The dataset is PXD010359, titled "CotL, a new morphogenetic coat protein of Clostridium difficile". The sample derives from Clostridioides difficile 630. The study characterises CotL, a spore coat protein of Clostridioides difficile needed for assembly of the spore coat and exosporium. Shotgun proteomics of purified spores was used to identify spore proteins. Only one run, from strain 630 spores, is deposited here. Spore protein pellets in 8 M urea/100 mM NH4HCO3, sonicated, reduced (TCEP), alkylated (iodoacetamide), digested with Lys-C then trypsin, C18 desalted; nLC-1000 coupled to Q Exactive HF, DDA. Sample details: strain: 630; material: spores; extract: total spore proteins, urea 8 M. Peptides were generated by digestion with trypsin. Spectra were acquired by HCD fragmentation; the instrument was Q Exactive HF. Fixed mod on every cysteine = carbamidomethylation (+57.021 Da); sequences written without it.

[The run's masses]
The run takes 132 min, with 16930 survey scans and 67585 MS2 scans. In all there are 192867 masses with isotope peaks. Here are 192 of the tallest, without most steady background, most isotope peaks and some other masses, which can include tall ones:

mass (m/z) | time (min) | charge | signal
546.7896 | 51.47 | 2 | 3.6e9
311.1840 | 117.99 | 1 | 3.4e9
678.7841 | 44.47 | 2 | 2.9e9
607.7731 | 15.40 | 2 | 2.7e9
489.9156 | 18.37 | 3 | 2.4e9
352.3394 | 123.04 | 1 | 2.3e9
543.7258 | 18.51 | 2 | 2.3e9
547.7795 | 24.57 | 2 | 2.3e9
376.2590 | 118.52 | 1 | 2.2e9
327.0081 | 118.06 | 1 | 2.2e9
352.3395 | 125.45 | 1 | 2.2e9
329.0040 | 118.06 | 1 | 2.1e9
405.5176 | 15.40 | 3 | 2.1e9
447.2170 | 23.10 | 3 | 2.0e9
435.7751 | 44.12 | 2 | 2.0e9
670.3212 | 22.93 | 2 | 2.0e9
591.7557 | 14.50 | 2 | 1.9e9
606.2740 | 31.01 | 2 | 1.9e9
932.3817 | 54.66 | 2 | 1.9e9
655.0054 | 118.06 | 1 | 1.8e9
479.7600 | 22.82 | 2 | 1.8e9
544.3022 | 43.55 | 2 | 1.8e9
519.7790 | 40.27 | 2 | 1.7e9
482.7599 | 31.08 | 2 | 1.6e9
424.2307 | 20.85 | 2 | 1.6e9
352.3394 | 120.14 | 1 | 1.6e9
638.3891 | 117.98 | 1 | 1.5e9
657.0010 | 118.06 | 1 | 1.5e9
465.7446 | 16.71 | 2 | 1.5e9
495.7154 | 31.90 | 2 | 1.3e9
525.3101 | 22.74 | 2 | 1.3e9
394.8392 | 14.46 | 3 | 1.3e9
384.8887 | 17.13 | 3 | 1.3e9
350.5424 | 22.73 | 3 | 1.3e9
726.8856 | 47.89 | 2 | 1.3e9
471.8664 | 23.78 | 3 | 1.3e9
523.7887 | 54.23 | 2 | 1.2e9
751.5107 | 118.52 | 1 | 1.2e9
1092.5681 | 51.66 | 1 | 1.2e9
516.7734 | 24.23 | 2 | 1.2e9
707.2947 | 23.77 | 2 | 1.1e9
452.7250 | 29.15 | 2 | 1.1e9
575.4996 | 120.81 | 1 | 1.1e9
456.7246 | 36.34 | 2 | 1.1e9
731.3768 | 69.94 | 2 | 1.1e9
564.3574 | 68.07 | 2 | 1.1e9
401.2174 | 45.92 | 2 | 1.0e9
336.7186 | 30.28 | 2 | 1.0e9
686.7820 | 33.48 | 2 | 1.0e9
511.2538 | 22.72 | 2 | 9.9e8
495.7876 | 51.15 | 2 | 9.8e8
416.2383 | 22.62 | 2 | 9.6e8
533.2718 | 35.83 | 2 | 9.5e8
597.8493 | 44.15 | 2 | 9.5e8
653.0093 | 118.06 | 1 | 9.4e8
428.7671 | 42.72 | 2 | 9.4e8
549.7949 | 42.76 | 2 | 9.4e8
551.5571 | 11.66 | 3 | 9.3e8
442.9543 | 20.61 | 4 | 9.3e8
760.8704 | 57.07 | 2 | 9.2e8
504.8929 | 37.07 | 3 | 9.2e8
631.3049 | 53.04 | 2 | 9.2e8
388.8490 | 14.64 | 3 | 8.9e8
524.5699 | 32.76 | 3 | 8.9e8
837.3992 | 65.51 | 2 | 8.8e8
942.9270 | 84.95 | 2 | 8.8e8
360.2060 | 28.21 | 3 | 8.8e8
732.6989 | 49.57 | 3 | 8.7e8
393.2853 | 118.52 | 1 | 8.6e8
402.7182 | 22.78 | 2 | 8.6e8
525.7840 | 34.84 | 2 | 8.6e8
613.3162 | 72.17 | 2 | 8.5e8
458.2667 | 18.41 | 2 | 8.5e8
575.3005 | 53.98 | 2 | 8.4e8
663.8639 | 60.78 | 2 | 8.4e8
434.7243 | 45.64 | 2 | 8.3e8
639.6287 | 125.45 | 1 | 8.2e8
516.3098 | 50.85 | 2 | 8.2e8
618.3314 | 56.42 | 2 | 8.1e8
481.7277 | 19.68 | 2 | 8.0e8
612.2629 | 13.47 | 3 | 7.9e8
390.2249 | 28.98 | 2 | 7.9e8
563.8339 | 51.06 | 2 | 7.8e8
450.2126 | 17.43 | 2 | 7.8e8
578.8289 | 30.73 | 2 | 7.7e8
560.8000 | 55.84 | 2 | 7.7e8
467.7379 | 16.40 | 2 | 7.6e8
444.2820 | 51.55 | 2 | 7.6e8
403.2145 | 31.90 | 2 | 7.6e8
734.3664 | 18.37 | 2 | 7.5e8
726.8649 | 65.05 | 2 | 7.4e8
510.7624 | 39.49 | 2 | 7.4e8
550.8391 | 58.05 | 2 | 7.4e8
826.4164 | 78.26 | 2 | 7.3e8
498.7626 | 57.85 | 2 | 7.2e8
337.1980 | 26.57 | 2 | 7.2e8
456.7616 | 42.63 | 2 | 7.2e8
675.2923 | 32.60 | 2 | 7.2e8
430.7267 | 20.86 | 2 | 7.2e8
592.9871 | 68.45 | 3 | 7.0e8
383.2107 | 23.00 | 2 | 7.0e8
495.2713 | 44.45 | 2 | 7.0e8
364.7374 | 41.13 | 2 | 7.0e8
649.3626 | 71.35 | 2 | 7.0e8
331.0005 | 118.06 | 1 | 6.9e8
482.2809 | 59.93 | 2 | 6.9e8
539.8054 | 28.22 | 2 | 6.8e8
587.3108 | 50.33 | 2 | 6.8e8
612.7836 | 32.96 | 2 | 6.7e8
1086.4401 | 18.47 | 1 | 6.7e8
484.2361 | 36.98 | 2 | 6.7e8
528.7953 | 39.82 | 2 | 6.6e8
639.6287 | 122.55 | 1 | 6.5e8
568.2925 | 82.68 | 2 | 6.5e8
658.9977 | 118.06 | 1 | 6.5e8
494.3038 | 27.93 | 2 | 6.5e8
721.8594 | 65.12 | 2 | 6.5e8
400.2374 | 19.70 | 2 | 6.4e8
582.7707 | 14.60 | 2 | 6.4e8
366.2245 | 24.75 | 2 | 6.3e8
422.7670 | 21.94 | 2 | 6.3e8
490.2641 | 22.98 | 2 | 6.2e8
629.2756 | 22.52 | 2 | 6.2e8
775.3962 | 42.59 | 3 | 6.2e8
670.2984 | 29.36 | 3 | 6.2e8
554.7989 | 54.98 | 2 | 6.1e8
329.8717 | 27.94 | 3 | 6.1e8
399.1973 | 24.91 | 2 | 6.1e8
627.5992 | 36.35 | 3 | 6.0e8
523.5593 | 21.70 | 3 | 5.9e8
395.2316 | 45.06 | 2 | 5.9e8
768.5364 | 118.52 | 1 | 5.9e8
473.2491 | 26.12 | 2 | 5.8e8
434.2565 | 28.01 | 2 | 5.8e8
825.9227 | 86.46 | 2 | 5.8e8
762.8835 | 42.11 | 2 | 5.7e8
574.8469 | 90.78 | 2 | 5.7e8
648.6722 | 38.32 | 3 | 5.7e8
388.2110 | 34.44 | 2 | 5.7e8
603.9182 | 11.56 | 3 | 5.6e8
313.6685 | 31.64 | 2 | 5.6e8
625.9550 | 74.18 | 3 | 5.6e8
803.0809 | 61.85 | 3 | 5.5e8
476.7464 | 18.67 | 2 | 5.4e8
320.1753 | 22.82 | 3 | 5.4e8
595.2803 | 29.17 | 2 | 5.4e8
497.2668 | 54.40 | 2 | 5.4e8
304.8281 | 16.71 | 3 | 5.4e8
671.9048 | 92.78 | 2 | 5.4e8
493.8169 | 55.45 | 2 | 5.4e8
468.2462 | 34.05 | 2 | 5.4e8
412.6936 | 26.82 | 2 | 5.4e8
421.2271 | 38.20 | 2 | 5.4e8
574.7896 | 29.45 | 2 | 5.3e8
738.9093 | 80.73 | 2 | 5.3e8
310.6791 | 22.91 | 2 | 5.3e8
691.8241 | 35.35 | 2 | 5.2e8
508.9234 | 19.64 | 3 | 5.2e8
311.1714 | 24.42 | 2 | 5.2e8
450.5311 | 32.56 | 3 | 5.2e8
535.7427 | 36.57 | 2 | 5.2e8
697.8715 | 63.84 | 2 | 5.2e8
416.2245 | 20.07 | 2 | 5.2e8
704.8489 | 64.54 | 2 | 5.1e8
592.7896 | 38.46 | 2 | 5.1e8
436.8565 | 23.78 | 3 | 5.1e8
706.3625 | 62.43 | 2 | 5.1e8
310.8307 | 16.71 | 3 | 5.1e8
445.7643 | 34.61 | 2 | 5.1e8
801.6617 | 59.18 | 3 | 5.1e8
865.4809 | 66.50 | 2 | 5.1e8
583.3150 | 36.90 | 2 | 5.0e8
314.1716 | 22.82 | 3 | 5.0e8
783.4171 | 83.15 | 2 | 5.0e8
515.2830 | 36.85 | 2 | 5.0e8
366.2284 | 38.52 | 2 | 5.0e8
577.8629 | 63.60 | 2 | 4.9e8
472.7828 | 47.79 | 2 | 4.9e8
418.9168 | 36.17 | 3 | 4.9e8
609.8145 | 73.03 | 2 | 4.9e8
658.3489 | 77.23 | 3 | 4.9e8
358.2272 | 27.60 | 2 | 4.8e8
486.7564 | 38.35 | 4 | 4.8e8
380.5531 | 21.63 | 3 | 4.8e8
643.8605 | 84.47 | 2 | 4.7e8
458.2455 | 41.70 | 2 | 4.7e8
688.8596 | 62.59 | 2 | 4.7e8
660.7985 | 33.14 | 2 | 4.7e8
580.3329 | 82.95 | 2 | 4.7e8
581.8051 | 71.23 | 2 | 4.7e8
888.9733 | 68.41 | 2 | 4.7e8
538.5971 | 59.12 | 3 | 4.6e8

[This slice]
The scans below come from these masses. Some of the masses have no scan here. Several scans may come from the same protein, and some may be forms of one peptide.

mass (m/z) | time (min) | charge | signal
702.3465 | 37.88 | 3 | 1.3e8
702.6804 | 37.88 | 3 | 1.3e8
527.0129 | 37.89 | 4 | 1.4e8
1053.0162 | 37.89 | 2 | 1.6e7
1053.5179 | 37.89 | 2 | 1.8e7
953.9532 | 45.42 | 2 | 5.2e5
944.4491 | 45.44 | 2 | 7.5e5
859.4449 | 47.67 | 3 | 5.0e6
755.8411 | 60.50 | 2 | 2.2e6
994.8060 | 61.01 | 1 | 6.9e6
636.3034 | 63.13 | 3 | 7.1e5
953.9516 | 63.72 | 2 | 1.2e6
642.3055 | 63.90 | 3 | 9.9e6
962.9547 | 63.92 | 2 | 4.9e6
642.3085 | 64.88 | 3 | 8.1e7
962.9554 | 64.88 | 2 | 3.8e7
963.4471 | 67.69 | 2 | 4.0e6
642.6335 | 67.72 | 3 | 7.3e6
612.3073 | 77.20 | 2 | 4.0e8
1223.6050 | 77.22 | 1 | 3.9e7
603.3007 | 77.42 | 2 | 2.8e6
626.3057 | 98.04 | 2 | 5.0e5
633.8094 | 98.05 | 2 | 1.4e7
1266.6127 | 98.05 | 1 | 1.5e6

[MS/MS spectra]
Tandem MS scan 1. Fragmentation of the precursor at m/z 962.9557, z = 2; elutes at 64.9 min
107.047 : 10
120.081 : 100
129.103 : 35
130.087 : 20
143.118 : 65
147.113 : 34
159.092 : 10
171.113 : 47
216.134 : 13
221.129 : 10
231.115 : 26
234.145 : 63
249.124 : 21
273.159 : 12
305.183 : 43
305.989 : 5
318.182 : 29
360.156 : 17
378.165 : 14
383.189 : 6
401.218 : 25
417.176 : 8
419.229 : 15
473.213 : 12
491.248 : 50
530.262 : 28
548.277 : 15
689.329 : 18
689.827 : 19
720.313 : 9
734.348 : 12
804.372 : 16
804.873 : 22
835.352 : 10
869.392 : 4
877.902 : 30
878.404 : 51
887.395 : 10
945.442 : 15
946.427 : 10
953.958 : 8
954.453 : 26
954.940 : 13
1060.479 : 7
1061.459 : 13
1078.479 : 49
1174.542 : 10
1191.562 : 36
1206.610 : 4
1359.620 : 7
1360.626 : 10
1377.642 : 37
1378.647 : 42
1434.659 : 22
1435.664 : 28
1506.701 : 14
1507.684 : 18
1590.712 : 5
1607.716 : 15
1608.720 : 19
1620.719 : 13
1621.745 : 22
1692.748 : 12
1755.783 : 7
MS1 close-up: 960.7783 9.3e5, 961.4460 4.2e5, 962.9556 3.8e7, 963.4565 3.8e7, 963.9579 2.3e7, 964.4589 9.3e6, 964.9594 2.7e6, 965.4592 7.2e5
Annotated peaks: 147.113: y1+ +K, 234.145: y2+ +S, 305.183: y3+ +A, 491.248: y5+ +GE, 720.313: y7+ +ND, 1078.479: y10+ +DSR, 1191.562: y11+ +L, 1377.642: y12+ +W, 689.329: y12++, 1506.701: y13+ +E, 1607.716: y14+ +T, 804.372: y14++, 877.902: y15++ +F, 171.113: b2+ +AV, 318.182: b3+ +F, 419.229: b4+ +T, 548.277: b5+ +E, 734.348: b6+ +W, 1434.659: b12+, 1620.719: b14+ +GE, 129.103: y1-H2O+, 130.087: y1-NH3+, 216.134: y2-H2O+, 945.442: y9-H2O+, 946.427: y9-NH3+, 1060.479: y10-H2O+, 1061.459: y10-NH3+, 1174.542: y11-NH3+, 1359.620: y12-H2O+, 1360.626: y12-NH3+, 1590.712: y14-NH3+, 869.392: y15-NH3++, 401.218: b4-H2O+, 530.262: b5-H2O+, 143.118: a2+, 953.958: parent-H2O++, 954.453: parent-NH3++, 221.129: int(FT-CO), 231.115: int(FT-H2O), 249.124: int(FT), 360.156: int(FTE-H2O), 378.165: int(FTE), 417.176: int(TEW), 473.213: int(DSRN), 120.081: Imm-F, 159.092: Imm-W, 689.827: y12++ 13C, 804.873: y14++ 13C, 878.404: y15++ 13C, 1378.647: y12+ 13C, 1435.664: b12+ 13C, 1608.720: y14+ 13C
Proposed sequence: AVFTEWLDSRNDGEASK (prob. 99%)
From: Pyruvate:ferredoxin oxidoreductase (pfo, Q183B6)

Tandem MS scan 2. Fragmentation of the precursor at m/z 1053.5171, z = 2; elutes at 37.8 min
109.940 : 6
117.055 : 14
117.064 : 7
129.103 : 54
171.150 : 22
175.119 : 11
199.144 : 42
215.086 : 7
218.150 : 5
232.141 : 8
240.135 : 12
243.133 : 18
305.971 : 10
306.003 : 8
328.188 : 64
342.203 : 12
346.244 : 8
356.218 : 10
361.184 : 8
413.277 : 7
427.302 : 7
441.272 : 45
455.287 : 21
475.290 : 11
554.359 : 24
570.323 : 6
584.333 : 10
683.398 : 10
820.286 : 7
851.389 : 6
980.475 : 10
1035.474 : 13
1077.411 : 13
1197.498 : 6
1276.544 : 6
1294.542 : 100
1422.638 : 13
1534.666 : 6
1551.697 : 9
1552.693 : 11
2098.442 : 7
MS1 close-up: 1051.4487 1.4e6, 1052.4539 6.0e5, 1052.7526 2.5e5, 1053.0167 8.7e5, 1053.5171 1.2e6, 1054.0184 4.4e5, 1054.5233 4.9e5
Annotated peaks: 218.150: y2+ +AK, 346.244: y3+ +K, 475.290: y4+ +E, 851.389: y7+ +CTD, 1197.498: y10+ +ACD, 1294.542: y11+ +P, 1422.638: y12+ +K, 1551.697: y13+ +E, 199.144: b2+ +VV, 328.188: b3+ +E, 441.272: b4+ +L, 554.359: b5+ +L, 683.398: b6+ +E, 129.103: y1-H2O+, 1276.544: y11-H2O+, 1534.666: y13-NH3+, 171.150: a2+, 413.277: a4+, 243.133: int(EL), 342.203: int(VEL), 356.218: int(ELL), 455.287: int(VELL), 1552.693: y13+ 13C
Proposed sequence: VVELLEKPACDCTDEKAK at M+1 (prob. 99%)
From: Pyruvate:ferredoxin oxidoreductase (pfo, Q183B6)

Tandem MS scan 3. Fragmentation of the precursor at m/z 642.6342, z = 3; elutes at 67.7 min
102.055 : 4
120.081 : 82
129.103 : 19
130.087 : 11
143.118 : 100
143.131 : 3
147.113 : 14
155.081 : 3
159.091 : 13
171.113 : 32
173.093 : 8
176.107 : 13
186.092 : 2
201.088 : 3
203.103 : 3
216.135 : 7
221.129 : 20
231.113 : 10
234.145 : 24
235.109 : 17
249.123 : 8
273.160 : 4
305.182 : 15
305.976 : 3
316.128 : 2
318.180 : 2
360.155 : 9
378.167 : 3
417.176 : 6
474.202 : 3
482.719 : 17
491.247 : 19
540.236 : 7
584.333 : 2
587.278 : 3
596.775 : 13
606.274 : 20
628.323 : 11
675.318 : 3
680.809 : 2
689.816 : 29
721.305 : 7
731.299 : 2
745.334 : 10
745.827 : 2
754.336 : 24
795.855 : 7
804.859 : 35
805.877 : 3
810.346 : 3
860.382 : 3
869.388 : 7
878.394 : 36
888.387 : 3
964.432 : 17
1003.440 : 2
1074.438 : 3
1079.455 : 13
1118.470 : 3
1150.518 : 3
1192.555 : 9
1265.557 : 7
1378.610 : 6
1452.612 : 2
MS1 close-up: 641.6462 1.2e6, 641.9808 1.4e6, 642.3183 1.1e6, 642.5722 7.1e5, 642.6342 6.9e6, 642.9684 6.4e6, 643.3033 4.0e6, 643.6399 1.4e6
Compared with scan 1, the neutral mass is about 0.98 Da heavier. Recurring here: that scan's b2+, b3+, y1+, y2+, y3+ and y5+. Shifted by that mass, divided by the ion's charge: that scan's y7+ to 721.305, y10+ to 1079.455, y11+ to 1192.555, y12+ to 1378.610, y12++ to 689.816.
Annotated peaks: 147.113: y1+ +K, 234.145: y2+ +S, 305.182: y3+ +A, 491.247: y5+ +GE, 606.274: y6+ +D, 721.305: y7+ +N(deam), 964.432: y9+ +SR, 482.719: y9++, 1079.455: y10+ +D, 540.236: y10++, 1192.555: y11+ +L, 596.775: y11++, 1378.610: y12+ +W, 689.816: y12++, 754.336: y13++ +E, 804.859: y14++ +T, 878.394: y15++ +F, 171.113: b2+ +AV, 318.180: b3+ +F, 129.103: y1-H2O+, 130.087: y1-NH3+, 216.135: y2-H2O+, 860.382: y8-NH3+, 474.202: y9-NH3++, 680.809: y12-H2O++, 745.334: y13-H2O++, 745.827: y13-NH3++, 795.855: y14-H2O++, 869.388: y15-H2O++, 143.118: a2+, 173.093: int(EA-CO), 201.088: int(EA), 221.129: int(FT-CO), 231.113: int(FT-H2O), 249.123: int(FT), 316.128: int(EW), 360.155: int(FTE-H2O), 378.167: int(FTE), 417.176: int(TEW), 102.055: Imm-E, 120.081: Imm-F, 159.091: Imm-W
Proposed sequence: AVFTEWLDSRN(deam)DGEASK (prob. 99%)
From: Pyruvate:ferredoxin oxidoreductase (pfo, Q183B6)

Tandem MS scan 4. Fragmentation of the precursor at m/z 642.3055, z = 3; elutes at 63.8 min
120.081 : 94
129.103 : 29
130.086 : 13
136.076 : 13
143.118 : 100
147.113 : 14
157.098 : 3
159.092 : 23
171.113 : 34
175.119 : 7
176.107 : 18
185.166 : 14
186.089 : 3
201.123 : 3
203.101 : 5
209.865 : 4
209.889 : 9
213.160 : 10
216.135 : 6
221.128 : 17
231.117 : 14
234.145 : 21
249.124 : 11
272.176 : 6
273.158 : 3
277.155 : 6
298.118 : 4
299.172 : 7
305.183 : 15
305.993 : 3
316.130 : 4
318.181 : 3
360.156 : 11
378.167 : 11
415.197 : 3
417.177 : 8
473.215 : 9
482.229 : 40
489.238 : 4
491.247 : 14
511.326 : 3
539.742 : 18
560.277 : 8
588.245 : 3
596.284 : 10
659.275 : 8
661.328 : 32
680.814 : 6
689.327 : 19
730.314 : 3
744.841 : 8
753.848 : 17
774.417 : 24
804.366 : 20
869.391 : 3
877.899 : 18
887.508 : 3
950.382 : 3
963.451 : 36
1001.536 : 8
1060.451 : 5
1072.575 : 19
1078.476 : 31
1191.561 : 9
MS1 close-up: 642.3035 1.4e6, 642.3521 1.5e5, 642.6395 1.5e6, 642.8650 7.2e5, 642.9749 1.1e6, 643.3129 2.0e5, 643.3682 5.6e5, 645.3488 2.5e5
The same neutral mass as scan 1, at another charge. The peaks in common include that scan's y2+, y3+, y5+, y10+, y11+, y12++, y14++ and y15++.
Annotated peaks: 147.113: y1+ +K, 234.145: y2+ +S, 305.183: y3+ +A, 491.247: y5+ +GE, 963.451: y9+, 482.229: y9++, 1078.476: y10+ +D, 539.742: y10++, 1191.561: y11+ +L, 596.284: y11++, 689.327: y12++ +W, 753.848: y13++ +E, 804.366: y14++ +T, 877.899: y15++ +F, 171.113: b2+ +AV, 318.181: b3+ +F, 129.103: y1-H2O+, 130.086: y1-NH3+, 216.135: y2-H2O+, 680.814: y12-NH3++, 744.841: y13-H2O++, 869.391: y15-NH3++, 143.118: a2+, 221.128: int(FT-CO), 249.124: int(FT), 298.118: int(EW-H2O), 316.130: int(EW), 360.156: int(FTE-H2O), 378.167: int(FTE), 415.197: int(WLD), 417.177: int(TEW), 120.081: Imm-F, 159.092: Imm-W
Proposed sequence: AVFTEWLDSRNDGEASK (prob. 99%)
From: Pyruvate:ferredoxin oxidoreductase (pfo, Q183B6)

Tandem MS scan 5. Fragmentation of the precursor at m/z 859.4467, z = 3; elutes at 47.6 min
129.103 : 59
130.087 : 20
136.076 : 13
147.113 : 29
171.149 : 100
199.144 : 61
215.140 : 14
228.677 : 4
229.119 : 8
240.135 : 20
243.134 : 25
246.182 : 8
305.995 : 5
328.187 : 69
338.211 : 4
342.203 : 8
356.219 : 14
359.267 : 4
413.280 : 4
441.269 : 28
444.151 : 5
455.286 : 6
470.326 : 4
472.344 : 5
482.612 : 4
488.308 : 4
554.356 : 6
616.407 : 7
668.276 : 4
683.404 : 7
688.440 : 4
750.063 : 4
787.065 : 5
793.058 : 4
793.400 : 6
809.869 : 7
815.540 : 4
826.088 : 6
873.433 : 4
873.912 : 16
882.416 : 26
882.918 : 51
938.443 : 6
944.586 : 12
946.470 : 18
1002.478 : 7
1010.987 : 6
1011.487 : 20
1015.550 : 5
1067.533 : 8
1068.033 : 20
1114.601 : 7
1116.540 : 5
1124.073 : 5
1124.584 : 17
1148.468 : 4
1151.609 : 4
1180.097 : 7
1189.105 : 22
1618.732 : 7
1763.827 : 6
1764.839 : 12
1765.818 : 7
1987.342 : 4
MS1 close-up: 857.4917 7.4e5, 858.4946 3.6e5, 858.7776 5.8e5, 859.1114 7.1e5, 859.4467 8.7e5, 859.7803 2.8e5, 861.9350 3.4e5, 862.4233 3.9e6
Annotated peaks: 147.113: y1+ +K, 246.182: y2+ +V, 359.267: y3+ +L, 488.308: y4+ +E, 616.407: y5+ +K, 815.540: y7+ +KA, 944.586: y8+ +E, 1763.827: y15+, 882.416: y15++, 946.470: y16++ +K, 1010.987: y17++ +E, 1067.533: y18++ +L, 1124.073: y19++ +L, 199.144: b2+ +VV, 328.187: b3+ +E, 441.269: b4+ +L, 554.356: b5+ +L, 683.404: b6+ +E, 129.103: y1-H2O+, 130.087: y1-NH3+, 873.912: y15-NH3++, 1002.478: y17-NH3++, 1180.097: y20-NH3++, 171.149: a2+, 215.140: int(EL-CO), 229.119: int(VE), 243.134: int(EL), 338.211: int(ELL-H2O), 342.203: int(VEL), 356.219: int(ELL), 455.286: int(VELL), 882.918: y15++ 13C, 1011.487: y17++ 13C, 1068.033: y18++ 13C, 1124.584: y19++ 13C, 1764.839: y15+ 13C
Proposed sequence: VVELLEKPACDCTDEKAKELVK at M+2 (prob. 99%)
From: Pyruvate:ferredoxin oxidoreductase (pfo, Q183B6)

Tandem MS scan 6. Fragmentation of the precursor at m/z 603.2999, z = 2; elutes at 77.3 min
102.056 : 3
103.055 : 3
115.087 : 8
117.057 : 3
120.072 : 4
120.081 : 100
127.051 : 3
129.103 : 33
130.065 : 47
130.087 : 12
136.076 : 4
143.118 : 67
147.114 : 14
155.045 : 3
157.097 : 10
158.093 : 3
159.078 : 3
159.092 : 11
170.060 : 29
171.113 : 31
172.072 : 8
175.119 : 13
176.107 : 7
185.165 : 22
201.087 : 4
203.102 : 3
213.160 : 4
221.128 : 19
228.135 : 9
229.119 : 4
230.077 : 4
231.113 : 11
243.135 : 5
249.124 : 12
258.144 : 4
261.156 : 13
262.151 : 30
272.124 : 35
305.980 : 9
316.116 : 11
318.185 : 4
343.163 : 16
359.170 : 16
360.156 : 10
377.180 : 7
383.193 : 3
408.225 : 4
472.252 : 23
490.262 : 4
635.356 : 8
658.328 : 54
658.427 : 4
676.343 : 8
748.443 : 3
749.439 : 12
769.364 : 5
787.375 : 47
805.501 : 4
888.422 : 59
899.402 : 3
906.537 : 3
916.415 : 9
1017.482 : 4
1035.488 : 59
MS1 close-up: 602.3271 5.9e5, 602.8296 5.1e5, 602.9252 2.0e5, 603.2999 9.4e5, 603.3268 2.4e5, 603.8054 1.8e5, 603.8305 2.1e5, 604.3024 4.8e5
Annotated peaks: no assignments
Proposed sequence: not identified

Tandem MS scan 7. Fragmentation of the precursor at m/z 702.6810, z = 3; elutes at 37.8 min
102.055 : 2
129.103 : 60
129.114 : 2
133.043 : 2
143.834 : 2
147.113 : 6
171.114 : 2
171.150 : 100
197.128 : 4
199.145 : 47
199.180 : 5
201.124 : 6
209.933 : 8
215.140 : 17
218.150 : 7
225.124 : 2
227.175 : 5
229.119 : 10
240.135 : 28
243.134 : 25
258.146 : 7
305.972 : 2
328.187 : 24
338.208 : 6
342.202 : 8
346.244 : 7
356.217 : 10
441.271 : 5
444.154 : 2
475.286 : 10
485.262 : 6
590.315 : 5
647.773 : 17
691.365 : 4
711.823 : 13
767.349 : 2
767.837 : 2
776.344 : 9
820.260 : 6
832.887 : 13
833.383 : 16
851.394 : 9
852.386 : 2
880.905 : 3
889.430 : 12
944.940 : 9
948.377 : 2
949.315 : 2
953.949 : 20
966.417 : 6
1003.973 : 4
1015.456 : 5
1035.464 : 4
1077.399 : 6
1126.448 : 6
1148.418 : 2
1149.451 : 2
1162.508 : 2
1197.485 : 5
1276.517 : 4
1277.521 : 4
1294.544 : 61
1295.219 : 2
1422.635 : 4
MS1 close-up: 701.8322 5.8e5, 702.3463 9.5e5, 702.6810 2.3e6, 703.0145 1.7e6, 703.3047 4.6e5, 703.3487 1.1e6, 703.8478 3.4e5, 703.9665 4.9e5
Annotated peaks: 147.113: y1+ +K, 218.150: y2+ +A, 346.244: y3+ +K, 475.286: y4+ +E, 590.315: y5+ +D, 691.365: y6+ +T, 851.394: y7+ +C, 966.417: y8+ +D, 1126.448: y9+ +C, 1197.485: y10+ +A, 1294.544: y11+ +P, 647.773: y11++, 1422.635: y12+ +K, 711.823: y12++, 776.344: y13++ +E, 832.887: y14++ +L, 889.430: y15++ +L, 953.949: y16++ +E, 199.145: b2+ +VV, 328.187: b3+ +E, 441.271: b4+ +L, 129.103: y1-H2O+, 201.124: y2-NH3+, 833.383: y7-H2O+, 1277.521: y11-NH3+, 767.837: y13-NH3++, 880.905: y15-NH3++, 944.940: y16-H2O++, 171.150: a2+, 199.180: int(LL-CO), 215.140: int(EL-CO), 225.124: int(EL-H2O), 227.175: int(LL), 229.119: int(VE), 240.135: int(EK-H2O), 243.134: int(EL), 258.146: int(EK), 338.208: int(ELL-H2O), 342.202: int(VEL), 356.217: int(ELL), 444.154: int(PACD), 485.262: int(ELLE), 102.055: Imm-E, 133.043: Imm-C(cam)
Proposed sequence: VVELLEKPACDCTDEKAK at M+1 (prob. 99%)
From: Pyruvate:ferredoxin oxidoreductase (pfo, Q183B6)

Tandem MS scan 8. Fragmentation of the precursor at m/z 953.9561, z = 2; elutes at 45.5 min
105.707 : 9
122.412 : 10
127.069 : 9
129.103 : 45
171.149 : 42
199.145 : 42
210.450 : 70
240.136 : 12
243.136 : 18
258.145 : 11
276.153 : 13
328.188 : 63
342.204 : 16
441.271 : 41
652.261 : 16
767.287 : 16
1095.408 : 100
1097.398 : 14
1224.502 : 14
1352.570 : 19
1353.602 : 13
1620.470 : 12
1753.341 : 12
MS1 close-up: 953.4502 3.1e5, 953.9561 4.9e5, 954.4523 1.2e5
Annotated peaks: 276.153: y2+ +EK, 652.261: y5+ +CTD, 767.287: y6+ +D, 1095.408: y9+ +PAC, 199.145: b2+ +VV, 328.188: b3+ +E, 441.271: b4+ +L, 129.103: y1-H2O+, 258.145: y2-H2O+, 171.149: a2+, 243.136: int(EL), 342.204: int(VEL)
Proposed sequence: VVELLEKPACDCTDEK at M+1 (prob. 99%)
From: Pyruvate:ferredoxin oxidoreductase (pfo, Q183B6)

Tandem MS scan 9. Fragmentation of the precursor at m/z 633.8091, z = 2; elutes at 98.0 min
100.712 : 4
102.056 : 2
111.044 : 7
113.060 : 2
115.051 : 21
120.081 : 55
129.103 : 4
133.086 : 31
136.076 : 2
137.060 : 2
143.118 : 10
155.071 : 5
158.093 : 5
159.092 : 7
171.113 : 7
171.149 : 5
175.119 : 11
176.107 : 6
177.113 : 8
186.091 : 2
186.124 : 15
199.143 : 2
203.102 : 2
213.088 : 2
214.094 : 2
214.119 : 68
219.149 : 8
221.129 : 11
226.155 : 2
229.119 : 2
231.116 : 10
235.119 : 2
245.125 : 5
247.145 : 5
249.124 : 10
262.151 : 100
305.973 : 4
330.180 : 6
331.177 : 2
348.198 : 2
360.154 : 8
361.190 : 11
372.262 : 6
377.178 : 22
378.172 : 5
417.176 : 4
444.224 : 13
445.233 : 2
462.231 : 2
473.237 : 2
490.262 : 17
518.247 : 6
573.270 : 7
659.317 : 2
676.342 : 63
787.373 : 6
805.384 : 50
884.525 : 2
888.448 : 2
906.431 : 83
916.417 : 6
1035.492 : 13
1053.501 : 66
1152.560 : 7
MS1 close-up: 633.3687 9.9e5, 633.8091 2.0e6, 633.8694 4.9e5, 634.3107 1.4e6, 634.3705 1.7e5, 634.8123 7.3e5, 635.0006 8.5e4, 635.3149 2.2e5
Annotated peaks: 175.119: y1+ +R, 262.151: y2+ +S, 377.178: y3+ +D, 490.262: y4+ +L, 676.342: y5+ +W, 805.384: y6+ +E, 906.431: y7+ +T, 1053.501: y8+ +F, 1152.560: y9+ +V, 115.051: b1+ +(carb)-A, 214.119: b2+ +V, 361.190: b3+ +F, 462.231: b4+ +T, 158.093: y1-NH3+, 245.125: y2-NH3+, 360.154: y3-NH3+, 473.237: y4-NH3+, 659.317: y5-NH3+, 787.373: y6-H2O+, 1035.492: y8-H2O+, 518.247: y8-H2O++, 444.224: b4-H2O+, 573.270: b5-H2O+, 186.124: a2+, 219.149: int(VF-CO), 221.129: int(FT-CO), 229.119: int(LD), 247.145: int(VF), 249.124: int(FT), 417.176: int(TEW), 102.056: Imm-E, 120.081: Imm-F, 159.092: Imm-W
Proposed sequence: (carb)-AVFTEWLDSR (prob. 90%)
From: Pyruvate:ferredoxin oxidoreductase (pfo, Q183B6)

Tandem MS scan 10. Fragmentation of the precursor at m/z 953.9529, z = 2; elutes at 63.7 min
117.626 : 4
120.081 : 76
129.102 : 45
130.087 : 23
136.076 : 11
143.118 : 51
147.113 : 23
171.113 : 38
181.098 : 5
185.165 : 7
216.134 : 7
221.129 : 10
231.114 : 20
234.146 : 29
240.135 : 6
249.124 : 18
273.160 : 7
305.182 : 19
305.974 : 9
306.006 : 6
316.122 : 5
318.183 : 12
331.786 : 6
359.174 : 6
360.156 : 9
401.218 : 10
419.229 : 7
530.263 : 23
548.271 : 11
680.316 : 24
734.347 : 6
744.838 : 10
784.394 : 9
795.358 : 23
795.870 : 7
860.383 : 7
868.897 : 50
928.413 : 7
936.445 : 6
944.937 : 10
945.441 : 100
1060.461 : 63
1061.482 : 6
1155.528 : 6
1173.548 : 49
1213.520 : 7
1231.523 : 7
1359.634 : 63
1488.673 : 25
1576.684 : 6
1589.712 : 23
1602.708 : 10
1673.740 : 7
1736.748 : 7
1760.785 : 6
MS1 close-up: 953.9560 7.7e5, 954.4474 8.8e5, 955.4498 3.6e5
Compared with scan 4, this peptide measures about 18.00 Da lighter. Shared peaks include that scan's b2+, b3+, y1+, y2+ and y3+. Shifted by that mass, divided by the ion's charge: scan 4's y9+ to 945.441, y10+ to 1060.461, y11+ to 1173.548, y12++ to 680.316, y13++ to 744.838.
Annotated peaks: 147.113: y1+ +K, 234.146: y2+ +S, 305.182: y3+ +A, 945.441: y9+, 1060.461: y10+ +D, 1173.548: y11+ +L, 1359.634: y12+ +W, 680.316: y12++, 1488.673: y13+ +E, 744.838: y13++, 1589.712: y14+ +T, 795.358: y14++, 868.897: y15++ +F, 171.113: b2+ +AV, 318.183: b3+ +F, 419.229: b4+ +T, 548.271: b5+ +E, 734.347: b6+ +W, 1602.708: b14+, 1673.740: b15+ +A, 1760.785: b16+ +S, 129.102: y1-H2O+, 130.087: y1-NH3+, 216.134: y2-H2O+, 928.413: y9-NH3+, 1155.528: y11-H2O+, 860.383: y15-NH3++, 401.218: b4-H2O+, 530.263: b5-H2O+, 143.118: a2+, 944.937: parent-H2O++, 221.129: int(FT-CO), 231.114: int(FT-H2O), 249.124: int(FT), 120.081: Imm-F
Proposed sequence: AVFTEWLDSRND(-h2o)GEASK (prob. 60%); else AVFTEWLDSRNDGE(-h2o)ASK (prob. 15%); else AVFTEWLDS(-h2o)RNDGEASK (prob. 10%)
Same sequence; the site is what is uncertain.
From: Pyruvate:ferredoxin oxidoreductase (pfo, Q183B6)

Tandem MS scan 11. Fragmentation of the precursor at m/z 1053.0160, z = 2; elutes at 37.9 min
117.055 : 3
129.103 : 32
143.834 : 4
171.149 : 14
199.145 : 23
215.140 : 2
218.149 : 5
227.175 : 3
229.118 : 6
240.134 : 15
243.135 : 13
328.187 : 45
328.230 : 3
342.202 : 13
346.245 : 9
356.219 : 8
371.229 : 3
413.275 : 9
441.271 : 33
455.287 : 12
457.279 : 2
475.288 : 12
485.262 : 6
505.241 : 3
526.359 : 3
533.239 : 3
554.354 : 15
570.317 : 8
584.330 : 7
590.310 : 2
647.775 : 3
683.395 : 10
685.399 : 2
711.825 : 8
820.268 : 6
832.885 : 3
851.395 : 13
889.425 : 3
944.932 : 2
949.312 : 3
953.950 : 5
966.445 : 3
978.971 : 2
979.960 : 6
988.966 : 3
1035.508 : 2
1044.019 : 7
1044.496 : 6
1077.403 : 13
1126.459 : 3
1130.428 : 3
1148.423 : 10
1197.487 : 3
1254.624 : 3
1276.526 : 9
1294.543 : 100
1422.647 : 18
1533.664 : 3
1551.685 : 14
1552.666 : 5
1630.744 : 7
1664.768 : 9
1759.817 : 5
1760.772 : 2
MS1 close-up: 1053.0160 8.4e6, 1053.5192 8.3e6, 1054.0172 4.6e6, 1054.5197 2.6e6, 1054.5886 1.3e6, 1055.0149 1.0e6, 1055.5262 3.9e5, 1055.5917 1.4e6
Annotated peaks: 218.149: y2+ +AK, 346.245: y3+ +K, 475.288: y4+ +E, 590.310: y5+ +D, 851.395: y7+ +CT, 1126.459: y9+ +CD, 1197.487: y10+ +A, 1294.543: y11+ +P, 647.775: y11++, 1422.647: y12+ +K, 711.825: y12++, 1551.685: y13+ +E, 1664.768: y14+ +L, 832.885: y14++, 889.425: y15++ +L, 953.950: y16++ +E, 199.145: b2+ +VV, 328.187: b3+ +E, 441.271: b4+ +L, 554.354: b5+ +L, 683.395: b6+ +E, 570.317: b10++, 1630.744: b14+, 979.960: b17++ +EKA, 129.103: y1-H2O+, 457.279: y4-H2O+, 1276.526: y11-H2O+, 1533.664: y13-H2O+, 944.932: y16-H2O++, 171.149: a2+, 413.275: a4+, 526.359: a5+, 1044.019: parent-H2O++, 1044.496: parent-NH3++, 215.140: int(EL-CO), 227.175: int(LL), 229.118: int(VE), 243.135: int(EL), 342.202: int(VEL), 356.219: int(ELL), 371.229: int(LEK), 455.287: int(VELL), 485.262: int(ELLE)
Proposed sequence: VVELLEKPACDCTDEKAK (prob. 99%)
From: Pyruvate:ferredoxin oxidoreductase (pfo, Q183B6)

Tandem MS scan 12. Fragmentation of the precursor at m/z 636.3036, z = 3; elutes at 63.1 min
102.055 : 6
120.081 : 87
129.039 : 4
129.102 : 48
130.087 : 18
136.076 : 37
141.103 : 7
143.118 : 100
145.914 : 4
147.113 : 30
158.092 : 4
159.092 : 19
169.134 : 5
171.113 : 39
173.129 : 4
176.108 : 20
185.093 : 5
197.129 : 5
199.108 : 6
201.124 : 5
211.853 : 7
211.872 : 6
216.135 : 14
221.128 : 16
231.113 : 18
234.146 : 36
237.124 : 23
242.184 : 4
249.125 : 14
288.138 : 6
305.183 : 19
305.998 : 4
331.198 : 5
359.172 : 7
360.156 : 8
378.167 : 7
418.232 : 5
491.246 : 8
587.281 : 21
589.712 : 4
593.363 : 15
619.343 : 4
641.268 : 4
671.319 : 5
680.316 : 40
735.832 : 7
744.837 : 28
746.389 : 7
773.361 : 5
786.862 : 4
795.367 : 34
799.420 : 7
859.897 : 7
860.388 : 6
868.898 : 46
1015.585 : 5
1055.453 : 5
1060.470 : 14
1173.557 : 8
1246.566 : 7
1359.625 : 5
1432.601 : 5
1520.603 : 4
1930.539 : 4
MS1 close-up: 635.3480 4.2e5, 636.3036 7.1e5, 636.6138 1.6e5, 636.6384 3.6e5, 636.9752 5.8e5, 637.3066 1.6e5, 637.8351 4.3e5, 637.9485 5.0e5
Annotated peaks: 147.113: y1+ +K, 234.146: y2+ +S, 305.183: y3+ +A, 491.246: y5+ +GE, 1060.470: y10+, 1173.557: y11+ +L, 587.281: y11++, 1359.625: y12+ +W, 680.316: y12++, 744.837: y13++ +E, 795.367: y14++ +T, 868.898: y15++ +F, 171.113: b2+ +AV, 129.102: y1-H2O+, 130.087: y1-NH3+, 216.135: y2-H2O+, 237.124: y5-H2O++, 671.319: y12-H2O++, 735.832: y13-H2O++, 786.862: y14-NH3++, 859.897: y15-H2O++, 860.388: y15-NH3++, 143.118: a2+, 221.128: int(FT-CO), 231.113: int(FT-H2O), 249.125: int(FT), 360.156: int(FTE-H2O), 378.167: int(FTE), 102.055: Imm-E, 120.081: Imm-F, 159.092: Imm-W
Proposed sequence: AVFTEWLDSRND(-h2o)GEASK (prob. 40%); else AVFTEWLD(-h2o)SRNDGEASK (prob. 40%); else AVFTEWLDS(-h2o)RNDGEASK (prob. 10%)
Same sequence; the site is what is uncertain.
From: Pyruvate:ferredoxin oxidoreductase (pfo, Q183B6)

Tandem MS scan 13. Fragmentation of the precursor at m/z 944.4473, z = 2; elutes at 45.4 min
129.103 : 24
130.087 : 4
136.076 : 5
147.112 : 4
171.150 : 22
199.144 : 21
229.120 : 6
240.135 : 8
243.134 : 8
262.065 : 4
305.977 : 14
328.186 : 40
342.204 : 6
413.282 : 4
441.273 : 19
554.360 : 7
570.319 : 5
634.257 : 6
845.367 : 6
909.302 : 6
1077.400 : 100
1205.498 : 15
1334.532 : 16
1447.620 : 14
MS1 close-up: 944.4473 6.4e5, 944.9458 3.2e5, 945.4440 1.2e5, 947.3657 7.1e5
Against scan 11, this peptide measures about 217.14 Da lighter. Recurring here: scan 11's b2+, b3+, b4+, b5+ and b10++. Shifted by that mass: that scan's y7+ to 634.257 (y5+ here), y9+ to 909.302 (y7+ here), y11+ to 1077.400 (y9+ here), y12+ to 1205.498 (y10+ here), y13+ to 1334.532 (y11+ here).
Annotated peaks: 147.112: y1+ +K, 634.257: y5+, 909.302: y7+ +CD, 1077.400: y9+ +PA, 1205.498: y10+ +K, 1334.532: y11+ +E, 1447.620: y12+ +L, 845.367: y14++ +EL, 199.144: b2+ +VV, 328.186: b3+ +E, 441.273: b4+ +L, 554.360: b5+ +L, 570.319: b10++, 129.103: y1-H2O+, 130.087: y1-NH3+, 240.135: y2-H2O+, 171.150: a2+, 229.120: int(VE), 243.134: int(EL), 342.204: int(VEL)
Proposed sequence: VVELLEKPACDCTDE(-h2o)K (prob. 70%); else VVELLEKPACDCTD(-h2o)EK (prob. 15%)
Same sequence; the site is what is uncertain.
From: Pyruvate:ferredoxin oxidoreductase (pfo, Q183B6)

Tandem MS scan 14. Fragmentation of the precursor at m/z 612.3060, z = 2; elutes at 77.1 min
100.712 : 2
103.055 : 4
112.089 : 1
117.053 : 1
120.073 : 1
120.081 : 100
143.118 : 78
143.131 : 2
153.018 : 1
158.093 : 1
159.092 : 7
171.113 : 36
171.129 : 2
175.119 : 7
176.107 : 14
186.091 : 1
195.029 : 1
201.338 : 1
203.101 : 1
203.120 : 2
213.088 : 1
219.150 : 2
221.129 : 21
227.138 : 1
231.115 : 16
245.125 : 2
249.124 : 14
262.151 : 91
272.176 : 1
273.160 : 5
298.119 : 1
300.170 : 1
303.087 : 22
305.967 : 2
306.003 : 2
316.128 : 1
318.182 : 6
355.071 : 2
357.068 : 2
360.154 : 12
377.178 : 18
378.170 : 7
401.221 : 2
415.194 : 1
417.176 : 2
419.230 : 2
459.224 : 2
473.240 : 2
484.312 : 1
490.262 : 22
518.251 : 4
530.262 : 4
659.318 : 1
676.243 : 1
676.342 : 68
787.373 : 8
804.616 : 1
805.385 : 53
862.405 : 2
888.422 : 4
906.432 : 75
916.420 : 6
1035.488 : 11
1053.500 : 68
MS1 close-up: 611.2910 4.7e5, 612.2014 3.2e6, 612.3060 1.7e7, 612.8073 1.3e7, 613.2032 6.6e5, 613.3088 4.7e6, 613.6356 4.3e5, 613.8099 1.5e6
Relative to scan 9, the neutral mass is about 43.01 Da lighter. Recurring here: that scan's y1+, y2+, y3+, y4+, y5+, y6+, y7+ and y8+. Shifted by that mass: that scan's b2+ to 171.113, b3+ to 318.182, b4+ to 419.230.
Annotated peaks: 175.119: y1+ +R, 262.151: y2+ +S, 377.178: y3+ +D, 490.262: y4+ +L, 676.342: y5+ +W, 805.385: y6+ +E, 906.432: y7+ +T, 1053.500: y8+ +F, 171.113: b2+ +AV, 318.182: b3+ +F, 419.230: b4+ +T, 158.093: y1-NH3+, 245.125: y2-NH3+, 360.154: y3-NH3+, 473.240: y4-NH3+, 659.318: y5-NH3+, 787.373: y6-H2O+, 888.422: y7-H2O+, 1035.488: y8-H2O+, 518.251: y8-H2O++, 300.170: b3-H2O+, 401.221: b4-H2O+, 530.262: b5-H2O+, 143.118: a2+, 221.129: int(FT-CO), 231.115: int(FT-H2O), 249.124: int(FT), 298.119: int(EW-H2O), 316.128: int(EW), 417.176: int(TEW), 112.089: Imm-R-NH3, 120.081: Imm-F, 159.092: Imm-W
Proposed sequence: AVFTEWLDSR (prob. 99%)
From: Pyruvate:ferredoxin oxidoreductase (pfo, Q183B6)

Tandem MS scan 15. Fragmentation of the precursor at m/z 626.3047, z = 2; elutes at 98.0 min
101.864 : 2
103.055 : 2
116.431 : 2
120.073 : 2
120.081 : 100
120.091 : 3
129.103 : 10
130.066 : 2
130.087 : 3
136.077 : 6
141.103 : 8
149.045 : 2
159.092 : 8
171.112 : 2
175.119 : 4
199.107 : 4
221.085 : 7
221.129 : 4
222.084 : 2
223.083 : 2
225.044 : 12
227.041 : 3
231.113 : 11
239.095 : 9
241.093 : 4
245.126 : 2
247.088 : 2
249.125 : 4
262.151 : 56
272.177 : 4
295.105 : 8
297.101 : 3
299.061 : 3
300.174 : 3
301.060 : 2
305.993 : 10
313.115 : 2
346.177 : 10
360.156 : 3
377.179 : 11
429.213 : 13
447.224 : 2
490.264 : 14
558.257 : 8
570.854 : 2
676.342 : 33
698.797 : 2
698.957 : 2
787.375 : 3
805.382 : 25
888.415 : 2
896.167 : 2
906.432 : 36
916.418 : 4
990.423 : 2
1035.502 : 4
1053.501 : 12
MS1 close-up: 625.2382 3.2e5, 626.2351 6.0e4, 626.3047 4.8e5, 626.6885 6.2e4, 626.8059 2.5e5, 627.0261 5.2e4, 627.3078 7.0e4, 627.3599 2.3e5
Compared with scan 14, the neutral mass is about 28.00 Da heavier. The peaks in common include scan 14's y1+, y2+, y3+, y4+, y5+, y6+, y7+ and y8+. Shifted by that mass: scan 14's b2+ to 199.107, b3+ to 346.177, b4+ to 447.224.
Annotated peaks: 175.119: y1+ +R, 262.151: y2+ +S, 377.179: y3+ +D, 490.264: y4+ +L, 676.342: y5+ +W, 805.382: y6+ +E, 906.432: y7+ +T, 1053.501: y8+ +F, 199.107: b2+ +(fo)-AV, 346.177: b3+ +F, 447.224: b4+ +T, 245.126: y2-NH3+, 360.156: y3-NH3+, 787.375: y6-H2O+, 888.415: y7-H2O+, 429.213: b4-H2O+, 558.257: b5-H2O+, 171.112: a2+, 221.129: int(FT-CO), 231.113: int(FT-H2O), 249.125: int(FT), 120.081: Imm-F, 159.092: Imm-W
Proposed sequence: (fo)-AVFTEWLDSR (prob. 90%)
From: Pyruvate:ferredoxin oxidoreductase (pfo, Q183B6)

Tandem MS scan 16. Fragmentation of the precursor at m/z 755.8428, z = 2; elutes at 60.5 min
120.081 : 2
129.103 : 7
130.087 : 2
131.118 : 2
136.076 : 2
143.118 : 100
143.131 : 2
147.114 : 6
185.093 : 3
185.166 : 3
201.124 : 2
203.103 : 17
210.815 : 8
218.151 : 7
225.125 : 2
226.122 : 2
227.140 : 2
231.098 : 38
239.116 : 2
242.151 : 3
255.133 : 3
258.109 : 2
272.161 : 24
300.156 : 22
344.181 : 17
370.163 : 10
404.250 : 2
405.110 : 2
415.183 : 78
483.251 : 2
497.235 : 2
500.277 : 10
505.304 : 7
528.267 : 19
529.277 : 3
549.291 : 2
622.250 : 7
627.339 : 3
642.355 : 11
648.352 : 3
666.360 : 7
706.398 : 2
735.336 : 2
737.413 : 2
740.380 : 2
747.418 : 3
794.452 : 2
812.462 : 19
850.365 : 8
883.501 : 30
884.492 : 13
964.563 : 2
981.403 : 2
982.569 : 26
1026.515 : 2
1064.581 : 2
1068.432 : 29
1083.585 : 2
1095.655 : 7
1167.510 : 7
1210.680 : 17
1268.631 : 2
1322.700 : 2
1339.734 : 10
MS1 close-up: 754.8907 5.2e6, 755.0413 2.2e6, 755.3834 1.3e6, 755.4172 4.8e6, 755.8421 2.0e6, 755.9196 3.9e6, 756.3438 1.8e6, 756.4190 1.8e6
Annotated peaks: 147.114: y1+ +K, 218.151: y2+ +A, 622.250: y5+ +CED, 735.336: y6+ +I, 850.365: y7+ +D, 981.403: y8+ +M, 1068.432: y9+ +S, 1167.510: y10+ +V, 231.098: b2+ +TE, 344.181: b3+ +L, 129.103: y1-H2O+, 130.087: y1-NH3+, 201.124: y2-NH3+, 203.103: a2+, 405.110: int(CED)
Proposed sequence: TELVSMDICEDAK (prob. 99%)
From: Pyruvate:ferredoxin oxidoreductase (pfo, Q183B6)

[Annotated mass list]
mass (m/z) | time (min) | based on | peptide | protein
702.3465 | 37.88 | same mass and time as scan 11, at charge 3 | VVELLEKPACDCTDEKAK | pfo
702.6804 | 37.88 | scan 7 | VVELLEKPACDCTDEKAK at M+1 | pfo
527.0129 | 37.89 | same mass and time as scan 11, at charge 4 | VVELLEKPACDCTDEKAK | pfo
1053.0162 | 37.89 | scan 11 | VVELLEKPACDCTDEKAK | pfo
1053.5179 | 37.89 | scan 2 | VVELLEKPACDCTDEKAK at M+1 | pfo
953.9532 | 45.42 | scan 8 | VVELLEKPACDCTDEK at M+1 | pfo
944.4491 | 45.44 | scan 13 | VVELLEKPACDCTDE(-h2o)K (site uncertain) | pfo
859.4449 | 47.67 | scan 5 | VVELLEKPACDCTDEKAKELVK at M+2 | pfo
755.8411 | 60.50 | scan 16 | TELVSMDICEDAK | pfo
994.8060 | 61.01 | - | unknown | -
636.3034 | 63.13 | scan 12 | AVFTEWLDSRND(-h2o)GEASK (site uncertain) | pfo
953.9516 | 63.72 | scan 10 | AVFTEWLDSRND(-h2o)GEASK (site uncertain) | pfo
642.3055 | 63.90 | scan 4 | AVFTEWLDSRNDGEASK | pfo
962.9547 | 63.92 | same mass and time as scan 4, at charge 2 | AVFTEWLDSRNDGEASK | pfo
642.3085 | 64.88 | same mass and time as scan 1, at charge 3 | AVFTEWLDSRNDGEASK | pfo
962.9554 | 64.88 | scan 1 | AVFTEWLDSRNDGEASK | pfo
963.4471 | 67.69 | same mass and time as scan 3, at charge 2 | AVFTEWLDSRN(deam)DGEASK | pfo
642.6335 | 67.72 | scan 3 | AVFTEWLDSRN(deam)DGEASK | pfo
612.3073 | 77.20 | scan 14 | AVFTEWLDSR | pfo
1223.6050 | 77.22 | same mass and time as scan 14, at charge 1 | AVFTEWLDSR | pfo
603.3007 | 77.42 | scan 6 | unknown | -
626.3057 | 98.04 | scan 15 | (fo)-AVFTEWLDSR | pfo
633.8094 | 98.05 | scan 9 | (carb)-AVFTEWLDSR | pfo
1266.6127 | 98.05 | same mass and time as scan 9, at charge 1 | (carb)-AVFTEWLDSR | pfo

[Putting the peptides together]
- Scans 1, 2, 3, 4, 5, 7, 8, 9, 10, 11, 12, 13, 14, 15 and 16: 6 peptides of Pyruvate:ferredoxin oxidoreductase (pfo, Q183B6). These scans cover residues 898-927 and 933-954 of its 1179 residues.